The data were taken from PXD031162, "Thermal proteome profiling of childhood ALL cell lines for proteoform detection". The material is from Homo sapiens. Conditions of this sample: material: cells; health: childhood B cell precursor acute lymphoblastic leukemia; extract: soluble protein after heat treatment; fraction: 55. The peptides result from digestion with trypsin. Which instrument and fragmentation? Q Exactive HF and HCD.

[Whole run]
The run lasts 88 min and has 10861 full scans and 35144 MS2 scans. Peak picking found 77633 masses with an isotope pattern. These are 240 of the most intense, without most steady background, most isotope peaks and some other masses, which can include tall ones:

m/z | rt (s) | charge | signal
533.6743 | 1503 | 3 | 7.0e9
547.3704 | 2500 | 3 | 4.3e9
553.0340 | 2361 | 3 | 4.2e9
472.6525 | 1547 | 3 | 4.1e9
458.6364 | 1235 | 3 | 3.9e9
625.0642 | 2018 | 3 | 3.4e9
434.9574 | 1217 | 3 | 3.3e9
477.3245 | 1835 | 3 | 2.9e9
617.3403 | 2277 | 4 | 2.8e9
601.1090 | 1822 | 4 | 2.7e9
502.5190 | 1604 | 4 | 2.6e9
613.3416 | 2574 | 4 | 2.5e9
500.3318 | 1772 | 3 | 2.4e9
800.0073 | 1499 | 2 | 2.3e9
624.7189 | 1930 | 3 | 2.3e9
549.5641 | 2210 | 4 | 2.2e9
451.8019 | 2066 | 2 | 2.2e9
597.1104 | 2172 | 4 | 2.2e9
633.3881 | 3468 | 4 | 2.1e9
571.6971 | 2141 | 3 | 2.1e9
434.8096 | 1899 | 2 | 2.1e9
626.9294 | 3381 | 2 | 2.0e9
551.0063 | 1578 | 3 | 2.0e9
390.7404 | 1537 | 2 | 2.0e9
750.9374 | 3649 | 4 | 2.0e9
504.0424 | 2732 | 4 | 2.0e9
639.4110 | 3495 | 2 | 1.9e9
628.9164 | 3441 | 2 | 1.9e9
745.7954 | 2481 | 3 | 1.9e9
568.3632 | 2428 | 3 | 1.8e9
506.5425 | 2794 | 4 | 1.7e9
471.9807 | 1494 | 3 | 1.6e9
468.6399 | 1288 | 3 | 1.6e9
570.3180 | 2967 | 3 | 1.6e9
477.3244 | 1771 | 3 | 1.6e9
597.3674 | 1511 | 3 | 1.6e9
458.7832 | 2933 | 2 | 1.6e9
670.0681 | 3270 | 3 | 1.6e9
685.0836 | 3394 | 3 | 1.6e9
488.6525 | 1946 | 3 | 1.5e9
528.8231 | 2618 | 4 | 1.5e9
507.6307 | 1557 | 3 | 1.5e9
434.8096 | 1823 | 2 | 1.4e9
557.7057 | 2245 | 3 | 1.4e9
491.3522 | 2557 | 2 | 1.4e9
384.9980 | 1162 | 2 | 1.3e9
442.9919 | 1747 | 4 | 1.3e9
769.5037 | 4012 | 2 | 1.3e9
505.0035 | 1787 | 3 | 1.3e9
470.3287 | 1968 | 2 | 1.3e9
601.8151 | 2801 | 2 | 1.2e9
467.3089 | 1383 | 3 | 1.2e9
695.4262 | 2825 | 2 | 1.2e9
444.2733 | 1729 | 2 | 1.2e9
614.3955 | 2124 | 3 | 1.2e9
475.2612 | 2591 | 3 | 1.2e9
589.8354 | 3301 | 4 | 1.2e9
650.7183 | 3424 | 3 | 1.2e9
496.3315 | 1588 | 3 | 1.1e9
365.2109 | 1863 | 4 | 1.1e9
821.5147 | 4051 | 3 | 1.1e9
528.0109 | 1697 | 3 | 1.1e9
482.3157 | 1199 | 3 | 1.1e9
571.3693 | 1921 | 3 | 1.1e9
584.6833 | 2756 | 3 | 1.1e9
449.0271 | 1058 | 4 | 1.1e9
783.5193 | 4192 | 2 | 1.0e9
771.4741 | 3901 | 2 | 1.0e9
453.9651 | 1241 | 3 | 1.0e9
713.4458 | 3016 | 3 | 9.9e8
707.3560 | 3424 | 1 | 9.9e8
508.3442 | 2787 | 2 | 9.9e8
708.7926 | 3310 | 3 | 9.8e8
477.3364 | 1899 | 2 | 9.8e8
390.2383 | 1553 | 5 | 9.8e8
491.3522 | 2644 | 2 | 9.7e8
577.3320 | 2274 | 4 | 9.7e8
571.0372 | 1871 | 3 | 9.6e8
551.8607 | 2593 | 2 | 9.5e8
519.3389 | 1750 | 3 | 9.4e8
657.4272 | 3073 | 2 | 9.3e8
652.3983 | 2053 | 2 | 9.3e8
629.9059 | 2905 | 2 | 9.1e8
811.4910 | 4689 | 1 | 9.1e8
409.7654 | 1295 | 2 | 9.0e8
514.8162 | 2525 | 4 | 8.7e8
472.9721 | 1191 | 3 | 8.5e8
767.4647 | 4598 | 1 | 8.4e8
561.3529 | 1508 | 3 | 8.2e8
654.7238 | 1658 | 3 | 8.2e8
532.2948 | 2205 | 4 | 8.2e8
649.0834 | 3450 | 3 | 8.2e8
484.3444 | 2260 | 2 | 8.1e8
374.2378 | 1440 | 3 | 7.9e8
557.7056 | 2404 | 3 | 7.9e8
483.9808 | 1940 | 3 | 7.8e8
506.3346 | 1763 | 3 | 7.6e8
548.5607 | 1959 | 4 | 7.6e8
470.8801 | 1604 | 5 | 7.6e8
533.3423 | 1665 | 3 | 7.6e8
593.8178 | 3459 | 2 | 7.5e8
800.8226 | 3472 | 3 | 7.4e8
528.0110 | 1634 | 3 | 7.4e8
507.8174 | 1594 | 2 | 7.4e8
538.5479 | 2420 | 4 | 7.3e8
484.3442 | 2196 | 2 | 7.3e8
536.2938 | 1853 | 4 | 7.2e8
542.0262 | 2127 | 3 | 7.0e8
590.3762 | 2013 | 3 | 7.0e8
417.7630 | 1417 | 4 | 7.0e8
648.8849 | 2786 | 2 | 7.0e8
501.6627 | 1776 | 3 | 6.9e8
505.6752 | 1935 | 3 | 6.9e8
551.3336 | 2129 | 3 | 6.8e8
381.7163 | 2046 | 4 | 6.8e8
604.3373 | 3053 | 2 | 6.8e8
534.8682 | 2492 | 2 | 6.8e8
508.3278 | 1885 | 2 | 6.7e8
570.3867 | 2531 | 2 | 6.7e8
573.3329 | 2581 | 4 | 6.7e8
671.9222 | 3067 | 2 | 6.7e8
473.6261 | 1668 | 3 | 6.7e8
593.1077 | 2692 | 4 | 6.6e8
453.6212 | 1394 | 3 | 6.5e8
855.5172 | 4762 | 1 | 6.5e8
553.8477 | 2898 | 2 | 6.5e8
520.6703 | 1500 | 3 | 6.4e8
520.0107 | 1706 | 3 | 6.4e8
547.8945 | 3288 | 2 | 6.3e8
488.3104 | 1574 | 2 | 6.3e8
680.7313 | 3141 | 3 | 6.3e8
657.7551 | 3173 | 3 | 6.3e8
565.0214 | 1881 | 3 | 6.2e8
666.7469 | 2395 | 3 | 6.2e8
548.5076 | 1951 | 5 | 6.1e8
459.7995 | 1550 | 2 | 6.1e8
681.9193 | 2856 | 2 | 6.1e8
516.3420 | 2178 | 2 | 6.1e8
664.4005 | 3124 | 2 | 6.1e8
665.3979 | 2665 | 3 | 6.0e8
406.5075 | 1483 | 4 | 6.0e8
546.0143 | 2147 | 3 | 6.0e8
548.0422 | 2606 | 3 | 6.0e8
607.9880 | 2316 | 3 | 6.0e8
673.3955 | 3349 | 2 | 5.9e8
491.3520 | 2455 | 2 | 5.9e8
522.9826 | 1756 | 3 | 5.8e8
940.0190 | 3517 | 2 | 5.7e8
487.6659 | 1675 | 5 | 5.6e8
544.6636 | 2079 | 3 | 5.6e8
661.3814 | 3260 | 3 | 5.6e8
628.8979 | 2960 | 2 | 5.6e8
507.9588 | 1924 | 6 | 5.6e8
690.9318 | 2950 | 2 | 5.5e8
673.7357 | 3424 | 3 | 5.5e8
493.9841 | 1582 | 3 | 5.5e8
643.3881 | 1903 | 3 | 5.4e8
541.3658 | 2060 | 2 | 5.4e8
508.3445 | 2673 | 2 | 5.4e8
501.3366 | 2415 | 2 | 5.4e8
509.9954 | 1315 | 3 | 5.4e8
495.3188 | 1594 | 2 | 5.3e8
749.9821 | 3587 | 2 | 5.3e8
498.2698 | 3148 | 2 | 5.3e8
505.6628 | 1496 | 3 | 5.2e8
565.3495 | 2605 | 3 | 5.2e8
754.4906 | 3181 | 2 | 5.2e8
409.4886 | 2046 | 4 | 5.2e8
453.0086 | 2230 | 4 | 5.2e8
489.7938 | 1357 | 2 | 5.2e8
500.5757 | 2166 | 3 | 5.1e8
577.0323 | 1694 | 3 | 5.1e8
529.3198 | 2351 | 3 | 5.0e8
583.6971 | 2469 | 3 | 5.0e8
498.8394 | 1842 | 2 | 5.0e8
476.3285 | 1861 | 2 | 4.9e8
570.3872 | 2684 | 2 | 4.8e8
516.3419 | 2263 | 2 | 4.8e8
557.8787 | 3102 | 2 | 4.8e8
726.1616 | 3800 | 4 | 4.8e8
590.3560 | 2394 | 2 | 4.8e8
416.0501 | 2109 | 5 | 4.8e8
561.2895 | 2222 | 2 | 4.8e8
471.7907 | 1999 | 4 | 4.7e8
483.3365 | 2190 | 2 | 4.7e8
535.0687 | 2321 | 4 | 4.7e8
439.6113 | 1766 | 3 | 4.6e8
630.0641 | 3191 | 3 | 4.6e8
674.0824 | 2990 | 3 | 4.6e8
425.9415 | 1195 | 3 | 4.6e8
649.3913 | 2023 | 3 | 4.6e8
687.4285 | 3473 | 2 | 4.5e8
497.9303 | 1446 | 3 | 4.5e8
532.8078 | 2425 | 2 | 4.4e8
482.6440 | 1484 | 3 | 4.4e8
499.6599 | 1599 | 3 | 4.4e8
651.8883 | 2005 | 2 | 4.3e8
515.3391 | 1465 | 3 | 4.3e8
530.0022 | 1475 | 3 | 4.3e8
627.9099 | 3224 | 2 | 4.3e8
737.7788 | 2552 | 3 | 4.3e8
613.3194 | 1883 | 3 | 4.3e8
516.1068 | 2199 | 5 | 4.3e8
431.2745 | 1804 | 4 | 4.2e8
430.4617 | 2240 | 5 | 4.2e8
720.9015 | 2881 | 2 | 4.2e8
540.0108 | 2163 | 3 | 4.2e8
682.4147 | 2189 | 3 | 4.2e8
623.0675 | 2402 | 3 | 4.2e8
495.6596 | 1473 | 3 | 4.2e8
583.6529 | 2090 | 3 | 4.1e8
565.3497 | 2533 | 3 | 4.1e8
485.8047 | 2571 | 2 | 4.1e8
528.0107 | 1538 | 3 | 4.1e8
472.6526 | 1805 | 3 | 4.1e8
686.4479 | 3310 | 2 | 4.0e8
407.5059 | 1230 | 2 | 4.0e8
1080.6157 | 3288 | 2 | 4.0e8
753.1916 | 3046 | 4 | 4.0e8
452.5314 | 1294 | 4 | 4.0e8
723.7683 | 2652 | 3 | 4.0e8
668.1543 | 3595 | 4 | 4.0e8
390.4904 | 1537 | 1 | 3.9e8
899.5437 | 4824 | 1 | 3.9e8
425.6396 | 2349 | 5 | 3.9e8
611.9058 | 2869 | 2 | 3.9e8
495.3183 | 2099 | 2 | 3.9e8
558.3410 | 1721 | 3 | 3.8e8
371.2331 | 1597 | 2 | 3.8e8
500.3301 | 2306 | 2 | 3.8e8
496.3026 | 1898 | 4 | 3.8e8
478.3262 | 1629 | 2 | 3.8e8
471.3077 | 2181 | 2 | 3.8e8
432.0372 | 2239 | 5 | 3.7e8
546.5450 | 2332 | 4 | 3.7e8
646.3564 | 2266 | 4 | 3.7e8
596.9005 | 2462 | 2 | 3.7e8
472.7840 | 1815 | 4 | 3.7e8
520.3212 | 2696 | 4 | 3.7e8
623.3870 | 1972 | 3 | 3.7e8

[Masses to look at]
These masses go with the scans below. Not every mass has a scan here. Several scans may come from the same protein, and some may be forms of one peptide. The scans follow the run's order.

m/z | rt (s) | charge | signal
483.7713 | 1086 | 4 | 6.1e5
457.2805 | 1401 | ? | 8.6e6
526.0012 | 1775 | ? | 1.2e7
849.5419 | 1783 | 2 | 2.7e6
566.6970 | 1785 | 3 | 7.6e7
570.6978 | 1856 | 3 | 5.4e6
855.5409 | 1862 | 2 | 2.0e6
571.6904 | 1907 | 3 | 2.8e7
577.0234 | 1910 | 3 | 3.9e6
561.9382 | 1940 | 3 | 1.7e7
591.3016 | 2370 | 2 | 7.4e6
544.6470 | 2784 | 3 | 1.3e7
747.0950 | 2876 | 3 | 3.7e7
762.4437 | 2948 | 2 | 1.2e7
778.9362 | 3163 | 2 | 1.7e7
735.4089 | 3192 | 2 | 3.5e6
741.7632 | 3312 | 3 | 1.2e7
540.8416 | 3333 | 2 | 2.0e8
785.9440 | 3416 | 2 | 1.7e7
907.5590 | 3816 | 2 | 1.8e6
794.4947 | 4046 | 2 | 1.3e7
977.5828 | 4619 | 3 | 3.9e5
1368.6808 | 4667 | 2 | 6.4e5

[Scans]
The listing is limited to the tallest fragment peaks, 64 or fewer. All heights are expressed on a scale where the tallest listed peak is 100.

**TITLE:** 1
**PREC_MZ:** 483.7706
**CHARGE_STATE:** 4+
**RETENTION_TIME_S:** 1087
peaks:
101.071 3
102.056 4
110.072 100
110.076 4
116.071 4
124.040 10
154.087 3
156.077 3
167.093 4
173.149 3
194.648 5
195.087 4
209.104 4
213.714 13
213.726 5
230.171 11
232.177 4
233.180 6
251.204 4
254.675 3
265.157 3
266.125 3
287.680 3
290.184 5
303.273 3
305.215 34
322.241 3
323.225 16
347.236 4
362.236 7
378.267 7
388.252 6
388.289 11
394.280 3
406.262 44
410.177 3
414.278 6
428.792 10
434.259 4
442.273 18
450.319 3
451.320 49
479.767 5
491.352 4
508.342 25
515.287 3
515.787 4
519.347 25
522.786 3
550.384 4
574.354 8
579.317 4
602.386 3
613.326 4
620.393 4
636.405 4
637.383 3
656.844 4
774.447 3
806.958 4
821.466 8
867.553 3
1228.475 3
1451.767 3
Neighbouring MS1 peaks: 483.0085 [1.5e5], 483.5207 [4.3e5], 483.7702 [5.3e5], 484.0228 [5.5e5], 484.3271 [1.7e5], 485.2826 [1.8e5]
What each peak is: no ion series assigned
Possible peptides: none found

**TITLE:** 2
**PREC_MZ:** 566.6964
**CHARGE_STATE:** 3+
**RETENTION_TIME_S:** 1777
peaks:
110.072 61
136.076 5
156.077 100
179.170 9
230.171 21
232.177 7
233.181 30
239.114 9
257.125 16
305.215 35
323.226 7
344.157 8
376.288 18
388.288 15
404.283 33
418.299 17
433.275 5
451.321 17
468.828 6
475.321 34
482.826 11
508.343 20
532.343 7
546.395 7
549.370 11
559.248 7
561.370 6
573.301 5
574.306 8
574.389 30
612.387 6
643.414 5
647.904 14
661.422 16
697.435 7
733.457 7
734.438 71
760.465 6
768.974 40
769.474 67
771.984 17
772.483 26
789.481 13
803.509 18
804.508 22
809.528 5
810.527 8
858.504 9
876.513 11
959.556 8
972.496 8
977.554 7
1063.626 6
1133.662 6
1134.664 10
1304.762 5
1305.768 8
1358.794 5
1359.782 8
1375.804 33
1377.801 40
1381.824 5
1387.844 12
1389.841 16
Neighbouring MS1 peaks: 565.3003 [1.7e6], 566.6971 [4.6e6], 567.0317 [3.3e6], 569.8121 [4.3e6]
What each peak is:
| m/z | ion |
|---|---|
| 305.215 | intact tag |
| 376.288 | a1 |
| 404.283 | b1 |
| 451.321 | y1 |
| 475.321 | b2 |
| 482.826 | b4++ |
| 508.343 | y2 |
| 532.343 | b3 |
| 561.370 | internal AGK[TMTpro] |
| 612.387 | y6++ |
| 647.904 | y7++ |
| 734.438 | y4 |
Possible peptides:
- [TMTpro]-VAGK[TMTpro]PEGK[TMTpro]: 0.99

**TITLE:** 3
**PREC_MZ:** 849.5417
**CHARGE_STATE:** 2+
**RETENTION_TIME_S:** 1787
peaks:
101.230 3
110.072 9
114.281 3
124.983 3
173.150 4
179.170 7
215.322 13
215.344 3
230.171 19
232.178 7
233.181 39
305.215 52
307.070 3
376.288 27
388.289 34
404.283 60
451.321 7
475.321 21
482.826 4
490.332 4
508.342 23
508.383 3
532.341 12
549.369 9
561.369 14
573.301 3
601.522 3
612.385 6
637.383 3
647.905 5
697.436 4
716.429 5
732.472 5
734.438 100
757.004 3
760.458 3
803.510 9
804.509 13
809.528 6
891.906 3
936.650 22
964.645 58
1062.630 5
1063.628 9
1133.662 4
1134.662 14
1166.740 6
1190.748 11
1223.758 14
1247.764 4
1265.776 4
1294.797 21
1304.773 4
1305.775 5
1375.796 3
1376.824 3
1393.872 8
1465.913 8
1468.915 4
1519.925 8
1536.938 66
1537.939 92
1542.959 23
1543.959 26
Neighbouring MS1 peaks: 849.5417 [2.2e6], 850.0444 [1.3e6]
Same neutral mass as scan 2, at another charge and at about the same time. The peaks in common include that scan's b2, b3, b4++, y1, y2, y4, y6++ and y7++.
What each peak is:
| m/z | ion |
|---|---|
| 305.215 | intact tag |
| 376.288 | a1 |
| 404.283 | b1 |
| 451.321 | y1 |
| 475.321 | b2 |
| 482.826 | b4++ |
| 490.332 | y2-H2O |
| 508.342 | y2 |
| 532.341 | b3 |
| 561.369 | internal AGK[TMTpro] |
| 612.385 | y6++ |
| 637.383 | y3 |
| 647.905 | y7++ |
| 716.429 | y4-H2O |
| 734.438 | y4 |
| 936.650 | a4 |
| 964.645 | b4 |
| 1166.740 | y5 |
| 1190.748 | b6 |
| 1223.758 | y6 |
| 1247.764 | b7 |
| 1294.797 | y7 |
Possible peptides:
- [TMTpro]-VAGK[TMTpro]PEGK[TMTpro]: 0.99

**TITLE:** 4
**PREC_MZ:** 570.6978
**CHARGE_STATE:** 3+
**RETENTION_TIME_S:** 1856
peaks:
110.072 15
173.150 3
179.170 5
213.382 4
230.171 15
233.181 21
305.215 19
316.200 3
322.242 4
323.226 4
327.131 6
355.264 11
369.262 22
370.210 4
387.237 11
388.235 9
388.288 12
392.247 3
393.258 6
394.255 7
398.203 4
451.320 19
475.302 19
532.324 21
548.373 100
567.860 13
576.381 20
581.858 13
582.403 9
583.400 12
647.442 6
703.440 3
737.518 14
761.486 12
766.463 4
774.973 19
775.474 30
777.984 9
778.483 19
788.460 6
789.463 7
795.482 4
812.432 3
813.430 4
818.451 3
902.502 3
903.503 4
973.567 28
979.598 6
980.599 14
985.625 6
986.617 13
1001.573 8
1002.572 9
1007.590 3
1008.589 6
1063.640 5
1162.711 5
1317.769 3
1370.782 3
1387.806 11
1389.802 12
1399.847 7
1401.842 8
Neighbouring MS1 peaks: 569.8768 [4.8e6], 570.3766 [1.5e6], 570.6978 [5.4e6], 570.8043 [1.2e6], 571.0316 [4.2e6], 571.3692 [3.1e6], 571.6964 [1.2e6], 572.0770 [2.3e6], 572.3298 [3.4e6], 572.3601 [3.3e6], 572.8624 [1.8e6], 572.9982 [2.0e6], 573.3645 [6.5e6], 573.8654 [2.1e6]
What each peak is:
| m/z | ion |
|---|---|
| 305.215 | intact tag |
| 327.131 | internal PDN |
| 369.262 | b1++ |
| 451.320 | y1 |
| 475.302 | b3++ |
| 532.324 | b4++ |
| 548.373 | y2 |
| 581.858 | b5++ |
| 647.442 | y3 |
| 737.518 | b1 |
| 761.486 | y4 |
| 973.567 | y6 |
| 1063.640 | b4 |
| 1162.711 | b5 |
Possible peptides:
- [TMTpro]-K[TMTpro]PDNVPK[TMTpro]: 0.99

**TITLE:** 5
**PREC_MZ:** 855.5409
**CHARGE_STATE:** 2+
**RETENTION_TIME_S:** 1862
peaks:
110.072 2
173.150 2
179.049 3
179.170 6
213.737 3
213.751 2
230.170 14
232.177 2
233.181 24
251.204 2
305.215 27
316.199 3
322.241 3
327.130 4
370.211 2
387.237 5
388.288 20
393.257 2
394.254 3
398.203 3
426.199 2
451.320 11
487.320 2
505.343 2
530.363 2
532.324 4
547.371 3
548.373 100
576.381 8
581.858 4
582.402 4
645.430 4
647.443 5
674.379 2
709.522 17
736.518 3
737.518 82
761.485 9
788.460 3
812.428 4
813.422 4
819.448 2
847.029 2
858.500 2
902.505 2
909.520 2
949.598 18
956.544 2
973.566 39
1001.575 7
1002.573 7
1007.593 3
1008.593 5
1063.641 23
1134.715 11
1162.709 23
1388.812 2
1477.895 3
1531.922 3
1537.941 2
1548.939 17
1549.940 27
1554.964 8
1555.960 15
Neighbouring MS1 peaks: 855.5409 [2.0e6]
Same neutral mass as scan 4, at another charge and at about the same time. The peaks in common include scan 4's b4++, b5, b5++, y1, y2, y3, y4 and y6.
What each peak is:
| m/z | ion |
|---|---|
| 305.215 | intact tag |
| 327.130 | internal PDN |
| 426.199 | internal PDNV |
| 451.320 | y1 |
| 530.363 | y2-H2O |
| 532.324 | b4++ |
| 548.373 | y2 |
| 581.858 | b5++ |
| 647.443 | y3 |
| 709.522 | a1 |
| 737.518 | b1 |
| 761.485 | y4 |
| 847.029 | precursor-NH3++ |
| 858.500 | y5-H2O |
| 949.598 | b3 |
| 956.544 | y6-NH3 |
| 973.566 | y6 |
| 1063.641 | b4 |
| 1134.715 | a5 |
| 1162.709 | b5 |
Possible peptides:
- [TMTpro]-K[TMTpro]PDNVPK[TMTpro]: 0.95

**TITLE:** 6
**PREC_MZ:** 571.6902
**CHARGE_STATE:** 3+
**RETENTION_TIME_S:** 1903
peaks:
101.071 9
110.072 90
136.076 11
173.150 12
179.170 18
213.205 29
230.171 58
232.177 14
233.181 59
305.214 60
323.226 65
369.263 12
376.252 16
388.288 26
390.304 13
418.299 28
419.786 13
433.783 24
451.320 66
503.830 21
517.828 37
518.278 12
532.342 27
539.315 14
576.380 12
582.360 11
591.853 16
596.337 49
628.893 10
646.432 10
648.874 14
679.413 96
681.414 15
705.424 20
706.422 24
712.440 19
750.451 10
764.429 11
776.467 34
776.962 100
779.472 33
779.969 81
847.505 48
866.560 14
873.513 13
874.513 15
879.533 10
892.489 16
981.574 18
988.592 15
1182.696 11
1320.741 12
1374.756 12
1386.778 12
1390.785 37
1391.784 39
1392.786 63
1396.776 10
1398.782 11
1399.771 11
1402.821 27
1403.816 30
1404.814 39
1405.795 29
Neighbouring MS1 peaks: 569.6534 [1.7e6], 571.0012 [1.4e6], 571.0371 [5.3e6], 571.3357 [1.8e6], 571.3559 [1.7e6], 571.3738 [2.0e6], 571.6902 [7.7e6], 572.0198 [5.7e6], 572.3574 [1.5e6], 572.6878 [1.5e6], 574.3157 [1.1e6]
What each peak is:
| m/z | ion |
|---|---|
| 305.214 | intact tag |
| 369.263 | b1++ |
| 433.783 | b2++ |
| 451.320 | y1 |
| 517.828 | b4++ |
| 582.360 | y2 |
| 679.413 | y3 |
| 750.451 | y4 |
| 847.505 | y5 |
| 866.560 | b2 |
Possible peptides:
- [TMTpro]-K[TMTpro]EPAPMK[TMTpro]: 0.99

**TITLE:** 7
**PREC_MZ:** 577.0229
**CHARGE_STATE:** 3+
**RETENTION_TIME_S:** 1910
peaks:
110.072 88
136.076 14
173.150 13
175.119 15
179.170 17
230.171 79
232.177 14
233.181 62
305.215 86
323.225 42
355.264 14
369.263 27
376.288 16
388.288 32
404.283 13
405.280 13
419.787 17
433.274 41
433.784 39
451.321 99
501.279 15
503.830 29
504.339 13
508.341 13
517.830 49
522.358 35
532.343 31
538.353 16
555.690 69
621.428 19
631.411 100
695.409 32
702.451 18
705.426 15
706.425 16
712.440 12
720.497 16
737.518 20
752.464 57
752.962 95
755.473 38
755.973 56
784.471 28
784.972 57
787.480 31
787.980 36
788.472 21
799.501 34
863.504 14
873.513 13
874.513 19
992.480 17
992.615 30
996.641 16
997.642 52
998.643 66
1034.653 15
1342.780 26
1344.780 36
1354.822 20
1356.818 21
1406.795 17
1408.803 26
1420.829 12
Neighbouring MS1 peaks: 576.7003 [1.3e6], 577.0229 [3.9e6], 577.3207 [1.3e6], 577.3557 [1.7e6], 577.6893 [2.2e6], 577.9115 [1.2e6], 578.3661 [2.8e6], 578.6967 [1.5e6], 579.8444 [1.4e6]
Against scan 6, the neutral mass is about 16.00 Da heavier. Shared peaks include scan 6's b1++, b2++, b4++ and y1. Moved by the same mass: scan 6's y3 to 695.409, y5 to 863.504.
What each peak is:
| m/z | ion |
|---|---|
| 305.215 | intact tag |
| 369.263 | b1++ |
| 433.784 | b2++ |
| 451.321 | y1 |
| 517.830 | b4++ |
| 555.690 | precursor-CH4SO+++ |
| 631.411 | y3-CH4SO |
| 695.409 | y3 |
| 702.451 | y4-CH4SO |
| 737.518 | b1 |
| 799.501 | y5-CH4SO |
| 863.504 | y5 |
| 1034.653 | b4 |
Possible peptides:
- [TMTpro]-K[TMTpro]EPAPM[Oxidation]K[TMTpro]: 0.90

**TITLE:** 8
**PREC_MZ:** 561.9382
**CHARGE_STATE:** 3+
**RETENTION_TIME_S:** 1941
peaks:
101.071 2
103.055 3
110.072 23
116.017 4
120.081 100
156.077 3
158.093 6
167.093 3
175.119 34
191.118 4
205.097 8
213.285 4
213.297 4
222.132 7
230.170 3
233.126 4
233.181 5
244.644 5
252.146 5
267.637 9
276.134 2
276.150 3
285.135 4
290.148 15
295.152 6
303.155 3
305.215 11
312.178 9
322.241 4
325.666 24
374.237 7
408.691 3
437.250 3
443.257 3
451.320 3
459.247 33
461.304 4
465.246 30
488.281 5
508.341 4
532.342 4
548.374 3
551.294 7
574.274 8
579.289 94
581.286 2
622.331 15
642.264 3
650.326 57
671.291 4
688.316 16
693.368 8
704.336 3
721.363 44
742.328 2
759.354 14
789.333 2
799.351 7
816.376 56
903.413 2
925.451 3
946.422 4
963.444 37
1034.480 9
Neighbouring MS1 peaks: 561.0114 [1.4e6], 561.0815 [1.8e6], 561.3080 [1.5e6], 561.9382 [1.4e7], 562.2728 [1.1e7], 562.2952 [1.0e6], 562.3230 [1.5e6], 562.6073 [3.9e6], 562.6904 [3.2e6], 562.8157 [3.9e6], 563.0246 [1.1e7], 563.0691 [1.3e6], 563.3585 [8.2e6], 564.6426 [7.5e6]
What each peak is:
| m/z | ion |
|---|---|
| 110.072 | immonium H |
| 120.081 | immonium F |
| 158.093 | y1-NH3 |
| 175.119 | y1 |
| 205.097 | internal FG |
| 276.134 | internal AFG |
| 285.135 | internal FH |
| 290.148 | internal AAF |
| 295.152 | y2-NH3 |
| 305.215 | intact tag |
| 312.178 | y2 |
| 408.691 | y7++ |
| 437.250 | a1 |
| 459.247 | y3 |
| 465.246 | b1 |
| 551.294 | a2 |
| 574.274 | y4 |
| 579.289 | b2 |
| 622.331 | a3 |
| 650.326 | b3 |
| 671.291 | y5-NH3 |
| 688.316 | y5 |
| 693.368 | a4 |
| 704.336 | b4-NH3 |
| 721.363 | b4 |
| 742.328 | y6-NH3 |
| 759.354 | y6 |
| 799.351 | y7-NH3 |
| 816.376 | y7 |
| 925.451 | b6 |
| 946.422 | y8-NH3 |
| 963.444 | y8 |
| 1034.480 | y9 |
Possible peptides:
- [TMTpro]-C[Carbamidomethyl]NAAFGANDFHR: 0.99

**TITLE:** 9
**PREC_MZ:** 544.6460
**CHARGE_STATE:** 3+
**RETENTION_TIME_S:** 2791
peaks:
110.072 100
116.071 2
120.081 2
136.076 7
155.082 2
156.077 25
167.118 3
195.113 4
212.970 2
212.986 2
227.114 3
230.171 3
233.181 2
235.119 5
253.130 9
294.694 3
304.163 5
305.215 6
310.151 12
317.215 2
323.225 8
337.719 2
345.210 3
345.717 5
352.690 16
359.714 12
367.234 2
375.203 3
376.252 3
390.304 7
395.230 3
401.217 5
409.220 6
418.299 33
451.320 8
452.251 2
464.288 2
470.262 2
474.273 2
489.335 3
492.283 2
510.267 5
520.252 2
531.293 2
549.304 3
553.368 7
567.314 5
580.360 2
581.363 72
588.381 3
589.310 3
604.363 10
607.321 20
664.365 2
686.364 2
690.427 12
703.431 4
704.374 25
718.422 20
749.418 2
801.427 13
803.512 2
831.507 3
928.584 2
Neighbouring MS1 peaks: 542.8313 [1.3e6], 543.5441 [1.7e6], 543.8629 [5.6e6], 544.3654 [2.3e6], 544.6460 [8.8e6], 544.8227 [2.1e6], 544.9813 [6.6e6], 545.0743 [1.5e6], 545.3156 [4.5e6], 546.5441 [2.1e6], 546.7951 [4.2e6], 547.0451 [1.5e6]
What each peak is:
| m/z | ion |
|---|---|
| 110.072 | immonium H |
| 136.076 | immonium Y |
| 155.082 | internal GP |
| 156.077 | y1 |
| 167.118 | internal PP-CO |
| 195.113 | internal PP |
| 235.119 | y2-H2O |
| 253.130 | y2 |
| 304.163 | y6++ |
| 305.215 | intact tag |
| 310.151 | y3 |
| 352.690 | y7++ |
| 359.714 | b3++ |
| 390.304 | a1 |
| 395.230 | internal PPTV |
| 401.217 | y8++ |
| 409.220 | y4 |
| 418.299 | b1 |
| 452.251 | internal PPTVG |
| 492.283 | internal PPPTV |
| 510.267 | y5 |
| 549.304 | internal PPPTVG |
| 553.368 | a2 |
| 581.363 | b2 |
| 589.310 | y6-H2O |
| 607.321 | y6 |
| 686.364 | y7-H2O |
| 690.427 | a3 |
| 704.374 | y7 |
| 718.422 | b3 |
| 801.427 | y8 |
| 803.512 | a4 |
| 831.507 | b4 |
Possible peptides:
- [TMTpro]-LYHLPPPTVGPH: 0.99

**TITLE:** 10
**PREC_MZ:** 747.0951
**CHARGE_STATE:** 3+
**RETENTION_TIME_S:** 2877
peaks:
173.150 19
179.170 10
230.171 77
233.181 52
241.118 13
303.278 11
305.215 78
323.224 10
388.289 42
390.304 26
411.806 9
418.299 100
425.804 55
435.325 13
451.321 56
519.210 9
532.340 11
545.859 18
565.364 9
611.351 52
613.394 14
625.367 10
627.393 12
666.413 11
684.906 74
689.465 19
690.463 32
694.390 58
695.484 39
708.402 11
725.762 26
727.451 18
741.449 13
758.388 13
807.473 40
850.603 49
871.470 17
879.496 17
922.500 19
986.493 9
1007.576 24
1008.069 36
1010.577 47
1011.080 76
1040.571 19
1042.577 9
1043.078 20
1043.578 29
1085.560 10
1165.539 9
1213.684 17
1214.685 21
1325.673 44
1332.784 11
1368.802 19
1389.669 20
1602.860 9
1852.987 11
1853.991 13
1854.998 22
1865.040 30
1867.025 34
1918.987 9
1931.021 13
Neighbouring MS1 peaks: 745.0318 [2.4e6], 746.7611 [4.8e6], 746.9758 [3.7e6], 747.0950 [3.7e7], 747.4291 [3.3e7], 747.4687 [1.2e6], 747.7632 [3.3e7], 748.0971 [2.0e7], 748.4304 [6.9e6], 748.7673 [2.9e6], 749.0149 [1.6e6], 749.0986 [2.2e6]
What each peak is:
| m/z | ion |
|---|---|
| 305.215 | intact tag |
| 390.304 | a1 |
| 418.299 | b1 |
| 425.804 | b2++ |
| 451.321 | y1 |
| 519.210 | internal PE[Methyl]YD |
| 545.859 | b4++ |
| 611.351 | y2 |
| 627.393 | b5++ |
| 684.906 | b6++ |
| 694.390 | y3-CH4SO |
| 725.762 | precursor-CH4SO+++ |
| 741.449 | b7++ |
| 758.388 | y3 |
| 807.473 | y4-CH4SO |
| 850.603 | b2 |
| 871.470 | y4 |
| 922.500 | y5-CH4SO |
| 986.493 | y5 |
| 1085.560 | y6-CH4SO |
| 1325.673 | y8-CH4SO |
| 1368.802 | b6 |
| 1389.669 | y8 |
Possible peptides:
- [TMTpro]-LK[TMTpro]PE[Methyl]YDIM[Oxidation]C[Carbamidomethyl]K[TMTpro]: 0.90

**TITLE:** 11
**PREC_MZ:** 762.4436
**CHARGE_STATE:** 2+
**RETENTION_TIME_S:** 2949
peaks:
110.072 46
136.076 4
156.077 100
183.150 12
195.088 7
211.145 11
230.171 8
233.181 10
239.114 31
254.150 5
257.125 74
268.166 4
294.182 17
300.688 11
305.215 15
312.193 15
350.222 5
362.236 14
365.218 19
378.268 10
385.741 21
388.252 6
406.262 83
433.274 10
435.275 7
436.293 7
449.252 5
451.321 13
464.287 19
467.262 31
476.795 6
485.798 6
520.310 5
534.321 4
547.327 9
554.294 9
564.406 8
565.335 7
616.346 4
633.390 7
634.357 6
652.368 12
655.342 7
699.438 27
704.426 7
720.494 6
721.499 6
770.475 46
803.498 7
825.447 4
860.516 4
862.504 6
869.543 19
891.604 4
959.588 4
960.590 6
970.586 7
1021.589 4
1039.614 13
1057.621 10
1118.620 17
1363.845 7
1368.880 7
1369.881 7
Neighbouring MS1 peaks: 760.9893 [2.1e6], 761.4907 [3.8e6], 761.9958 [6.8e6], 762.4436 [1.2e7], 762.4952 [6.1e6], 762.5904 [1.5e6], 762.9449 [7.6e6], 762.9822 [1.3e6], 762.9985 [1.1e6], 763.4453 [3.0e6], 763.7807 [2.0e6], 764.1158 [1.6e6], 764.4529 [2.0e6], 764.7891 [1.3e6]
What each peak is:
| m/z | ion |
|---|---|
| 110.072 | immonium H |
| 156.077 | y1 |
| 183.150 | internal PI-CO |
| 211.145 | internal PI |
| 239.114 | y2-H2O |
| 257.125 | y2 |
| 268.166 | internal PVA |
| 294.182 | internal PPV |
| 305.215 | intact tag |
| 312.193 | internal PIT |
| 365.218 | internal PPVA |
| 378.268 | a1 |
| 406.262 | b1 |
| 449.252 | y4-H2O |
| 464.287 | internal PPVAV |
| 467.262 | y4 |
| 554.294 | y5 |
| 565.335 | internal PPVAVT |
| 655.342 | y6 |
| 699.438 | b4 |
| 770.475 | b5 |
| 825.447 | y8 |
| 869.543 | b6 |
| 970.586 | b7 |
| 1039.614 | b8-H2O |
| 1057.621 | b8 |
| 1118.620 | y11 |
Possible peptides:
- [TMTpro]-TPPVAVTSPITH: 0.99

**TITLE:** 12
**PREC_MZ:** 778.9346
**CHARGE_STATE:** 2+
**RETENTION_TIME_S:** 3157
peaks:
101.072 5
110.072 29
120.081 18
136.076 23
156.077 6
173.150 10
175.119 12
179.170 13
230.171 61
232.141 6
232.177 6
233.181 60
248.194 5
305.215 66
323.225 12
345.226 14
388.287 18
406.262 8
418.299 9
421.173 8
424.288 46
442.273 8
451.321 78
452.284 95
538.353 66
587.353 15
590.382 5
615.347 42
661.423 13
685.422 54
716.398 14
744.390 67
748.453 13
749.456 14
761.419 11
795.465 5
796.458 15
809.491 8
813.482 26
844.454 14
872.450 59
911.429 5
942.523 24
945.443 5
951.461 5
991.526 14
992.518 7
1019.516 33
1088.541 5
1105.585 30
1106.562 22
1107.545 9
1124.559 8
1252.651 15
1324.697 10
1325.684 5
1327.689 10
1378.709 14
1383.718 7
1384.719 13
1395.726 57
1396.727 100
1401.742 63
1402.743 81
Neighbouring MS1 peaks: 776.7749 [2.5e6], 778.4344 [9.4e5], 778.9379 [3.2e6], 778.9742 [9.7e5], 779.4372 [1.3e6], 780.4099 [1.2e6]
What each peak is:
| m/z | ion |
|---|---|
| 101.072 | immonium Q |
| 120.081 | immonium F |
| 136.076 | immonium Y |
| 305.215 | intact tag |
| 421.173 | internal YEQ |
| 424.288 | a1 |
| 451.321 | y1 |
| 452.284 | b1 |
| 538.353 | y2 |
| 587.353 | a2 |
| 615.347 | b2 |
| 685.422 | y3 |
| 716.398 | a3 |
| 744.390 | b3 |
| 795.465 | y4-H2O |
| 796.458 | y4-NH3 |
| 813.482 | y4 |
| 844.454 | a4 |
| 872.450 | b4 |
| 942.523 | y5 |
| 991.526 | a5 |
| 1019.516 | b5 |
| 1088.541 | b6-H2O |
| 1105.585 | y6 |
Possible peptides:
- [TMTpro]-FYEQFSK[TMTpro]: 0.99

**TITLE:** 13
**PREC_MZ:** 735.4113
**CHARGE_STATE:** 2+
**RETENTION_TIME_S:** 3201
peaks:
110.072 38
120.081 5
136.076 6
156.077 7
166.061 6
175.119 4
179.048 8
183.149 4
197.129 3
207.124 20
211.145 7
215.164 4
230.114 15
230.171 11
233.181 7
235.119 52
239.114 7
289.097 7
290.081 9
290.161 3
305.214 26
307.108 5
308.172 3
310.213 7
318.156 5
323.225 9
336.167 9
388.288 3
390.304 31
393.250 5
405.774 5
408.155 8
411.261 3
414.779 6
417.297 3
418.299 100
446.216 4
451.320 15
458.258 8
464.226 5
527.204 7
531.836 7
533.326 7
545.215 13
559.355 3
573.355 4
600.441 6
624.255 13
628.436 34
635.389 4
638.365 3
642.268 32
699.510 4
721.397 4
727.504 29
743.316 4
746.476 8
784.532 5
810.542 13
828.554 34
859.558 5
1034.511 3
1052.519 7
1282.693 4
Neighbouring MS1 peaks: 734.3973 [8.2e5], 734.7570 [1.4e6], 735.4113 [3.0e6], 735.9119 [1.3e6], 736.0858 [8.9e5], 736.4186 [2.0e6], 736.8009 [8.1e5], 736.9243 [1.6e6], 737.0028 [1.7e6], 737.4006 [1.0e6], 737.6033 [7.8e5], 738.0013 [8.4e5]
What each peak is:
| m/z | ion |
|---|---|
| 110.072 | immonium H |
| 179.048 | y1 |
| 183.149 | internal PL-CO |
| 207.124 | internal PH-CO |
| 211.145 | internal PL |
| 230.114 | internal TQ |
| 235.119 | internal PH |
| 239.114 | internal HT |
| 289.097 | y2-H2O |
| 290.081 | y2-NH3 |
| 305.214 | intact tag |
| 307.108 | y2 |
| 310.213 | internal PLV |
| 318.156 | internal TPH-H2O |
| 336.167 | internal TPH |
| 390.304 | a1 |
| 408.155 | y3 |
| 411.261 | internal PLVT |
| 418.299 | b1 |
| 464.226 | internal PHTQ |
| 527.204 | y4-H2O |
| 531.836 | b7++ |
| 545.215 | y4 |
| 573.355 | b8-H2O++ |
| 600.441 | a3 |
| 624.255 | y5-H2O |
| 628.436 | b3 |
| 642.268 | y5 |
| 699.510 | a4 |
| 727.504 | b4 |
| 743.316 | y6 |
| 810.542 | b5-H2O |
| 828.554 | b5 |
| 1034.511 | y9-H2O |
| 1052.519 | y9 |
Possible peptides:
- [TMTpro]-LPLVTPHTQC[Carbamidomethyl]: 0.99

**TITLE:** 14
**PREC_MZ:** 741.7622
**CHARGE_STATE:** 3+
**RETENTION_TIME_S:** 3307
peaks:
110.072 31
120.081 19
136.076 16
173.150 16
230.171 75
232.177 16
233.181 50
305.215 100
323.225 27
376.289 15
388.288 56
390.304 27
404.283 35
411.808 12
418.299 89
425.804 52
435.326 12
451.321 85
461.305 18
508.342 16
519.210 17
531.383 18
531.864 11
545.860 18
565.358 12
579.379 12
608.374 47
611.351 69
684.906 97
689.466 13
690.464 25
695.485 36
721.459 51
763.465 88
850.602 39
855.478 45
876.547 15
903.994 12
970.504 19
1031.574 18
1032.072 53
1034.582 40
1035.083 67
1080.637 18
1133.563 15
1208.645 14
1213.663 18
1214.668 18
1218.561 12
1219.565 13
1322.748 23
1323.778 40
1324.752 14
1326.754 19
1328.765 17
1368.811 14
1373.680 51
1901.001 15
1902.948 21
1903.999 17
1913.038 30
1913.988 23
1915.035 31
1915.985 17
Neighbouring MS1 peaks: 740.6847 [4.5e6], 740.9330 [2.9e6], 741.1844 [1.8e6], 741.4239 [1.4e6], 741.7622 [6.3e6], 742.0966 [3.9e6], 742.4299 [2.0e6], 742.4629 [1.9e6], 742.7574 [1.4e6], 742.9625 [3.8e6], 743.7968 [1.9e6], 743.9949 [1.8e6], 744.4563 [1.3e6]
Against scan 10, this peptide measures about 16.00 Da lighter. Shared peaks include scan 10's b1, b2, b2++, b4++, b6, b6++, y1 and y2. Shifted by that mass: scan 10's y4 to 855.478, y5 to 970.504, y8 to 1373.680.
What each peak is:
| m/z | ion |
|---|---|
| 136.076 | immonium Y |
| 305.215 | intact tag |
| 390.304 | a1 |
| 418.299 | b1 |
| 425.804 | b2++ |
| 451.321 | y1 |
| 519.210 | internal PE[Methyl]YD |
| 545.860 | b4++ |
| 611.351 | y2 |
| 684.906 | b6++ |
| 850.602 | b2 |
| 855.478 | y4 |
| 970.504 | y5 |
| 1133.563 | y6 |
| 1368.811 | b6 |
| 1373.680 | y8 |
Possible peptides:
- [TMTpro]-LK[TMTpro]PE[Methyl]YDIMC[Carbamidomethyl]K[TMTpro]: 0.90

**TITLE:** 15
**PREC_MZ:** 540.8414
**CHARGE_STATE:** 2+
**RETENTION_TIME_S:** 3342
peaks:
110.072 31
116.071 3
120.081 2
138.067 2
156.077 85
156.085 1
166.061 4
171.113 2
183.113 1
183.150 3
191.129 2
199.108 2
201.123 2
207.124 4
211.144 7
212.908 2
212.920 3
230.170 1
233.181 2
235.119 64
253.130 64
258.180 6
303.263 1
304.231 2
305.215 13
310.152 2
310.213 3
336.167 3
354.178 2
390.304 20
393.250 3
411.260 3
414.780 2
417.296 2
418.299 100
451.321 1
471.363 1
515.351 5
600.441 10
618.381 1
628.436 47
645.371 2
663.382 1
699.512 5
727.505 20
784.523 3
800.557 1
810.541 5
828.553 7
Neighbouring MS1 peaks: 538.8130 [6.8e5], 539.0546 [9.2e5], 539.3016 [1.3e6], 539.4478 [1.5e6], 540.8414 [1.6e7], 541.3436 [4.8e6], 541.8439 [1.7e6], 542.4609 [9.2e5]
Against scan 13, this peptide measures about 389.14 Da lighter. Recurring here: scan 13's b1, b3, b4 and b5. Moved by the same mass: scan 13's y4 to 156.077 (y1 here), y5 to 253.130 (y2 here), y6 to 354.178 (y3 here), y9 to 663.382 (y6 here).
What each peak is:
| m/z | ion |
|---|---|
| 110.072 | immonium H |
| 138.067 | y1-H2O |
| 156.077 | y1 |
| 171.113 | internal TP-CO |
| 183.113 | internal VT-H2O |
| 183.150 | internal PL-CO |
| 199.108 | internal TP |
| 201.123 | internal VT |
| 211.144 | internal PL |
| 235.119 | y2-H2O |
| 253.130 | y2 |
| 305.215 | intact tag |
| 310.213 | internal PLV |
| 336.167 | y3-H2O |
| 354.178 | y3 |
| 390.304 | a1 |
| 411.260 | internal PLVT |
| 418.299 | b1 |
| 515.351 | b2 |
| 600.441 | a3 |
| 628.436 | b3 |
| 645.371 | y6-H2O |
| 663.382 | y6 |
| 699.512 | a4 |
| 727.505 | b4 |
| 800.557 | a5 |
| 810.541 | b5-H2O |
| 828.553 | b5 |
Possible peptides:
- [TMTpro]-LPLVTPH: 0.99

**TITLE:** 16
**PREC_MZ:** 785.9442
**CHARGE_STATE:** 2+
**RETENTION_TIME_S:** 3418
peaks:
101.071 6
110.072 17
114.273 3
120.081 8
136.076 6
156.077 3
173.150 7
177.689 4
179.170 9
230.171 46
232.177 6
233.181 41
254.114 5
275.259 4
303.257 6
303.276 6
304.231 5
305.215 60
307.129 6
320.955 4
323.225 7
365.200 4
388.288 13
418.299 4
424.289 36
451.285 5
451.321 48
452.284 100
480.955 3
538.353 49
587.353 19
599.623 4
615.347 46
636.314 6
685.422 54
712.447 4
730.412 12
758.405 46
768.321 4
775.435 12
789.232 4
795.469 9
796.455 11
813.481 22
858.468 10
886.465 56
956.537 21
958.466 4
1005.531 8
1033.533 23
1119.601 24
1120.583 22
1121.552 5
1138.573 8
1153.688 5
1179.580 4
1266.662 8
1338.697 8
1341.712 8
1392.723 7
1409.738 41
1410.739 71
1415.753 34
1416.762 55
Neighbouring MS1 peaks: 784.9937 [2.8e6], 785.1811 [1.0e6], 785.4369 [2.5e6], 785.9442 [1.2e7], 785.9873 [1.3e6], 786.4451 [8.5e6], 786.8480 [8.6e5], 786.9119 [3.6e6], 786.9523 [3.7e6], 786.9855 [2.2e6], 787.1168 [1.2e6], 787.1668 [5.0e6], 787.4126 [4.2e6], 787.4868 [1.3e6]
Compared with scan 12, the neutral mass is about 14.02 Da heavier. Recurring here: that scan's b1, b2, y1, y2, y3 and y4. Shifted by that mass: that scan's b3 to 758.405, b4 to 886.465, b5 to 1033.533, y5 to 956.537, y6 to 1119.601.
What each peak is:
| m/z | ion |
|---|---|
| 101.071 | immonium Q |
| 120.081 | immonium F |
| 136.076 | immonium Y |
| 305.215 | intact tag |
| 307.129 | internal YE[Methyl] |
| 424.289 | a1 |
| 451.321 | y1 |
| 452.284 | b1 |
| 538.353 | y2 |
| 587.353 | a2 |
| 615.347 | b2 |
| 685.422 | y3 |
| 730.412 | a3 |
| 758.405 | b3 |
| 795.469 | y4-H2O |
| 796.455 | y4-NH3 |
| 813.481 | y4 |
| 858.468 | a4 |
| 886.465 | b4 |
| 956.537 | y5 |
| 1005.531 | a5 |
| 1033.533 | b5 |
| 1119.601 | y6 |
Possible peptides:
- [TMTpro]-FYE[Methyl]QFSK[TMTpro]: 0.90

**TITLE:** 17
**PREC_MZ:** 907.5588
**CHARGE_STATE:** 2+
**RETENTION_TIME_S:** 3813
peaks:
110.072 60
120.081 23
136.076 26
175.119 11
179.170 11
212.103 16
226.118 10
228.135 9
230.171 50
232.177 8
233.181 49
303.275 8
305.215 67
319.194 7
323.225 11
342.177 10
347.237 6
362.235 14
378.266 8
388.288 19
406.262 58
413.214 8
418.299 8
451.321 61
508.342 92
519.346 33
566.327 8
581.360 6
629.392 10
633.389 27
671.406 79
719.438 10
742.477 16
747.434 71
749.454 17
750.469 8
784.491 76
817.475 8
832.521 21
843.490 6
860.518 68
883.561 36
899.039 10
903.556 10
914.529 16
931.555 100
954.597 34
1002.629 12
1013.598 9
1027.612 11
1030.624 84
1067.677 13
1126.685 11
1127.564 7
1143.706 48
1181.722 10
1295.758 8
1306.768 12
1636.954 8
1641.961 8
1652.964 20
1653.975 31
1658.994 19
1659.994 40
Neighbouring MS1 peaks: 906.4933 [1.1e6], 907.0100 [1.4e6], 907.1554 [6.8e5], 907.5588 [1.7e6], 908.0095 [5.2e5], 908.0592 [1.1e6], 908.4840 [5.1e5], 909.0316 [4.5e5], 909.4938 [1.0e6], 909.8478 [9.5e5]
What each peak is:
| m/z | ion |
|---|---|
| 136.076 | immonium Y |
| 228.135 | internal LN |
| 305.215 | intact tag |
| 342.177 | internal LNN |
| 378.266 | a1 |
| 406.262 | b1 |
| 413.214 | internal NNLA |
| 451.321 | y1 |
| 508.342 | y2 |
| 519.346 | b2 |
| 633.389 | b3 |
| 671.406 | y3 |
| 719.438 | a4 |
| 747.434 | b4 |
| 784.491 | y4 |
| 832.521 | a5 |
| 843.490 | b5-NH3 |
| 860.518 | b5 |
| 883.561 | y5 |
| 899.039 | precursor-NH3++ |
| 903.556 | a6 |
| 914.529 | b6-NH3 |
| 931.555 | b6 |
| 954.597 | y6 |
| 1002.629 | a7 |
| 1013.598 | b7-NH3 |
| 1030.624 | b7 |
| 1067.677 | y7 |
| 1126.685 | b8-NH3 |
| 1143.706 | b8 |
| 1181.722 | y8 |
| 1295.758 | y9 |
| 1306.768 | b9 |
Possible peptides:
- [TMTpro]-TLNNLAVLYGK[TMTpro]: 0.99

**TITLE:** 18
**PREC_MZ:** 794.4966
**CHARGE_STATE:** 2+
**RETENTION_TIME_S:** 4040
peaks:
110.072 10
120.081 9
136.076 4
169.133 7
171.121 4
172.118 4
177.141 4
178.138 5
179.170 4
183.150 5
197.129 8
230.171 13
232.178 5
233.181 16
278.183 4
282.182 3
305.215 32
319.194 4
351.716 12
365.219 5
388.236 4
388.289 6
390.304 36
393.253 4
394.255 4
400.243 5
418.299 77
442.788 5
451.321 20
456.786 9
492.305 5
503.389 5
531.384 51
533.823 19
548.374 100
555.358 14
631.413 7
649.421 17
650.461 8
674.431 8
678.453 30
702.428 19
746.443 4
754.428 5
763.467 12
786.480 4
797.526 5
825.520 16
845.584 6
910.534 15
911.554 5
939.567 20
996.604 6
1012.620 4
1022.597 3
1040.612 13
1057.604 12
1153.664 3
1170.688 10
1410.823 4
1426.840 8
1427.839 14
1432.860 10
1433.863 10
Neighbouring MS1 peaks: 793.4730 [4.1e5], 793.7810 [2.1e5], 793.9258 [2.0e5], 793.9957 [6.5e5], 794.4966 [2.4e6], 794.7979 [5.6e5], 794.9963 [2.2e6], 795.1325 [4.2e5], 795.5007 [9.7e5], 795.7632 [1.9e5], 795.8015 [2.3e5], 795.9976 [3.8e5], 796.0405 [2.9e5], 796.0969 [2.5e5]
What each peak is:
| m/z | ion |
|---|---|
| 120.081 | immonium F |
| 305.215 | intact tag |
| 390.304 | a1 |
| 418.299 | b1 |
| 451.321 | y1 |
| 503.389 | a2 |
| 531.384 | b2 |
| 548.374 | y2 |
| 631.413 | y3-H2O |
| 649.421 | y3 |
| 650.461 | a3 |
| 678.453 | b3 |
| 746.443 | y4-NH3 |
| 763.467 | y4 |
| 797.526 | a4 |
| 825.520 | b4 |
| 910.534 | y5 |
| 939.567 | b5 |
| 1012.620 | a6 |
| 1022.597 | b6-H2O |
| 1040.612 | b6 |
| 1057.604 | y6 |
| 1153.664 | y7-NH3 |
| 1170.688 | y7 |
Possible peptides:
- [TMTpro]-ILFFNTPK[TMTpro]: 0.99

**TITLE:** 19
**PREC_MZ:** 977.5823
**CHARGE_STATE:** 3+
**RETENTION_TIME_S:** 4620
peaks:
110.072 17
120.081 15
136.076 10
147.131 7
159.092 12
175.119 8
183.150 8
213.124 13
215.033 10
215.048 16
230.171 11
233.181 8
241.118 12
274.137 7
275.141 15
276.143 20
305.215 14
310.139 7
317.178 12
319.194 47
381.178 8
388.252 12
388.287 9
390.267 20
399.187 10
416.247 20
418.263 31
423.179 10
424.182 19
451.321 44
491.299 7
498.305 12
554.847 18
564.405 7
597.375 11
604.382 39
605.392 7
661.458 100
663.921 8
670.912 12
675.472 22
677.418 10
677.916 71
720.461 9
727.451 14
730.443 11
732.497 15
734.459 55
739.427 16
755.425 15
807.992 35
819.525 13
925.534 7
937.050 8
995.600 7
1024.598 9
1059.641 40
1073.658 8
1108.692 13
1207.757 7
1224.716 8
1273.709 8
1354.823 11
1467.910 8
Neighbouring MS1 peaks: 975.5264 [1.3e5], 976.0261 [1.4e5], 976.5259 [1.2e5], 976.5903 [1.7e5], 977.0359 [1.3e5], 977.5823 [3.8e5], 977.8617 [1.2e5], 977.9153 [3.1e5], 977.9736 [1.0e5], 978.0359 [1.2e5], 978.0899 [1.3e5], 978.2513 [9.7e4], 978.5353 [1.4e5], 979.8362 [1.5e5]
What each peak is:
| m/z | ion |
|---|---|
| 120.081 | immonium F |
| 159.092 | immonium W |
| 213.124 | internal PE[Methyl]-CO |
| 241.118 | internal PE[Methyl] |
| 305.215 | intact tag |
| 399.187 | internal APE[Methyl]S |
| 451.321 | y1 |
| 498.305 | b3++ |
| 554.847 | b4++ |
| 564.405 | y2 |
| 604.382 | b5++ |
| 661.458 | y3 |
| 677.916 | b6++ |
| 732.497 | y4 |
| 734.459 | b7++ |
| 807.992 | b8++ |
| 819.525 | y5 |
| 995.600 | b3 |
| 1059.641 | y7 |
| 1108.692 | b4 |
| 1207.757 | b5 |
| 1354.823 | b6 |
| 1467.910 | b7 |
Possible peptides:
- [TMTpro]-K[TMTpro]E[Methyl]DLVFIFWAPE[Methyl]SAPLK[TMTpro]: 0.60
- [TMTpro]-K[TMTpro]ED[Methyl]LVFIFWAPE[Methyl]SAPLK[TMTpro]: 0.30
The doubt is over which residue is modified.

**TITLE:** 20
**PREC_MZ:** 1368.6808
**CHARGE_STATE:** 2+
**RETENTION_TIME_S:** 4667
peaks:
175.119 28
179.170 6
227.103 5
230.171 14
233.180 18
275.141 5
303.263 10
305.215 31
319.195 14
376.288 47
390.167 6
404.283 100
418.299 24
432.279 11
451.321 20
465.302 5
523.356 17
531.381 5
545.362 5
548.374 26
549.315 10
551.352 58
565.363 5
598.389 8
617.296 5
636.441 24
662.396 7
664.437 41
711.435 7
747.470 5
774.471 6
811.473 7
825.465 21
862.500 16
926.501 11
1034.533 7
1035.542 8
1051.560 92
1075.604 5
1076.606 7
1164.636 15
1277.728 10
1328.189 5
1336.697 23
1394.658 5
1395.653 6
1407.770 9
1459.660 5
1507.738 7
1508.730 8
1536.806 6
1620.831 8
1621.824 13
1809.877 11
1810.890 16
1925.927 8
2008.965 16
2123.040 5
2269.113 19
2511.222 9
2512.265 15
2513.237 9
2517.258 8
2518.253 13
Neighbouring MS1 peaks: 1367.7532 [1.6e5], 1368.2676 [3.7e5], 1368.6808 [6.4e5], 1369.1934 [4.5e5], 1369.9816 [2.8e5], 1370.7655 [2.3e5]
What each peak is: no ion series assigned
Possible peptides: unassigned

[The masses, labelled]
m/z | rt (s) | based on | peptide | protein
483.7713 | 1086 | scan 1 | unlabelled | -
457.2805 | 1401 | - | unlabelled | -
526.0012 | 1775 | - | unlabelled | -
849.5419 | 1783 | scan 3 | [TMTpro]-VAGK[TMTpro]PEGK[TMTpro] | NAV1
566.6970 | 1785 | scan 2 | [TMTpro]-VAGK[TMTpro]PEGK[TMTpro] | NAV1
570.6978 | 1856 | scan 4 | [TMTpro]-K[TMTpro]PDNVPK[TMTpro] | RNF20
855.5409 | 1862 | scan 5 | [TMTpro]-K[TMTpro]PDNVPK[TMTpro] | RNF20
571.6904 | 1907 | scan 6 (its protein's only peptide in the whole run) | [TMTpro]-K[TMTpro]EPAPMK[TMTpro] | BRD4 (rests on one peptide)
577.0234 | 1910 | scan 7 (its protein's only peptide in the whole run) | [TMTpro]-K[TMTpro]EPAPM[Oxidation]K[TMTpro] | BRD4 (rests on one peptide)
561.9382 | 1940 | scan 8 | [TMTpro]-C[Carbamidomethyl]NAAFGANDFHR | RNF20
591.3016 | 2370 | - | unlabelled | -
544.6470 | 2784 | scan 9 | [TMTpro]-LYHLPPPTVGPH | NAV1
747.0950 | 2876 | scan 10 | [TMTpro]-LK[TMTpro]PE[Methyl]YDIM[Oxidation]C[Carbamidomethyl]K[TMTpro] | OLA1
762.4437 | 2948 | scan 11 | [TMTpro]-TPPVAVTSPITH | NAV1
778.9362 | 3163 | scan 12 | [TMTpro]-FYEQFSK[TMTpro] | HSP90AA1
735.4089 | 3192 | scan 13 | [TMTpro]-LPLVTPHTQC[Carbamidomethyl] | PSMC1
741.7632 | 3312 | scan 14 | [TMTpro]-LK[TMTpro]PE[Methyl]YDIMC[Carbamidomethyl]K[TMTpro] | OLA1
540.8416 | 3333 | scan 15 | [TMTpro]-LPLVTPH | PSMC1
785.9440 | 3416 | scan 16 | [TMTpro]-FYE[Methyl]QFSK[TMTpro] | HSP90AA1
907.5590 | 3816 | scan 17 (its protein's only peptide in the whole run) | [TMTpro]-TLNNLAVLYGK[TMTpro] | KLC1 (or a close relative) (rests on one peptide)
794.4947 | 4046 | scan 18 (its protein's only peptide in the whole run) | [TMTpro]-ILFFNTPK[TMTpro] | PSMD8 (rests on one peptide)
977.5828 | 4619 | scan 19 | [TMTpro]-K[TMTpro]E[Methyl]DLVFIFWAPE[Methyl]SAPLK[TMTpro] (site uncertain) | CFL1 (or a close relative)
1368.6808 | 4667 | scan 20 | unlabelled | -

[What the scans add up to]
- Scans 2, 3, 9 and 11: 3 peptides of Neuron navigator 1 (NAV1, Q8NEY1). These scans cover residues 534-545, 553-560 and 1811-1822 of its 1877 residues.
- Scans 4, 5 and 8: 2 peptides of E3 ubiquitin-protein ligase BRE1A (RNF20, Q5VTR2). These scans cover residues 898-904 and 960-971 of its 975 residues.
- Scans 13 and 15: 2 peptides of 26S proteasome regulatory subunit 4 (PSMC1, P62191). These scans cover residues 49-58 of its 440 residues.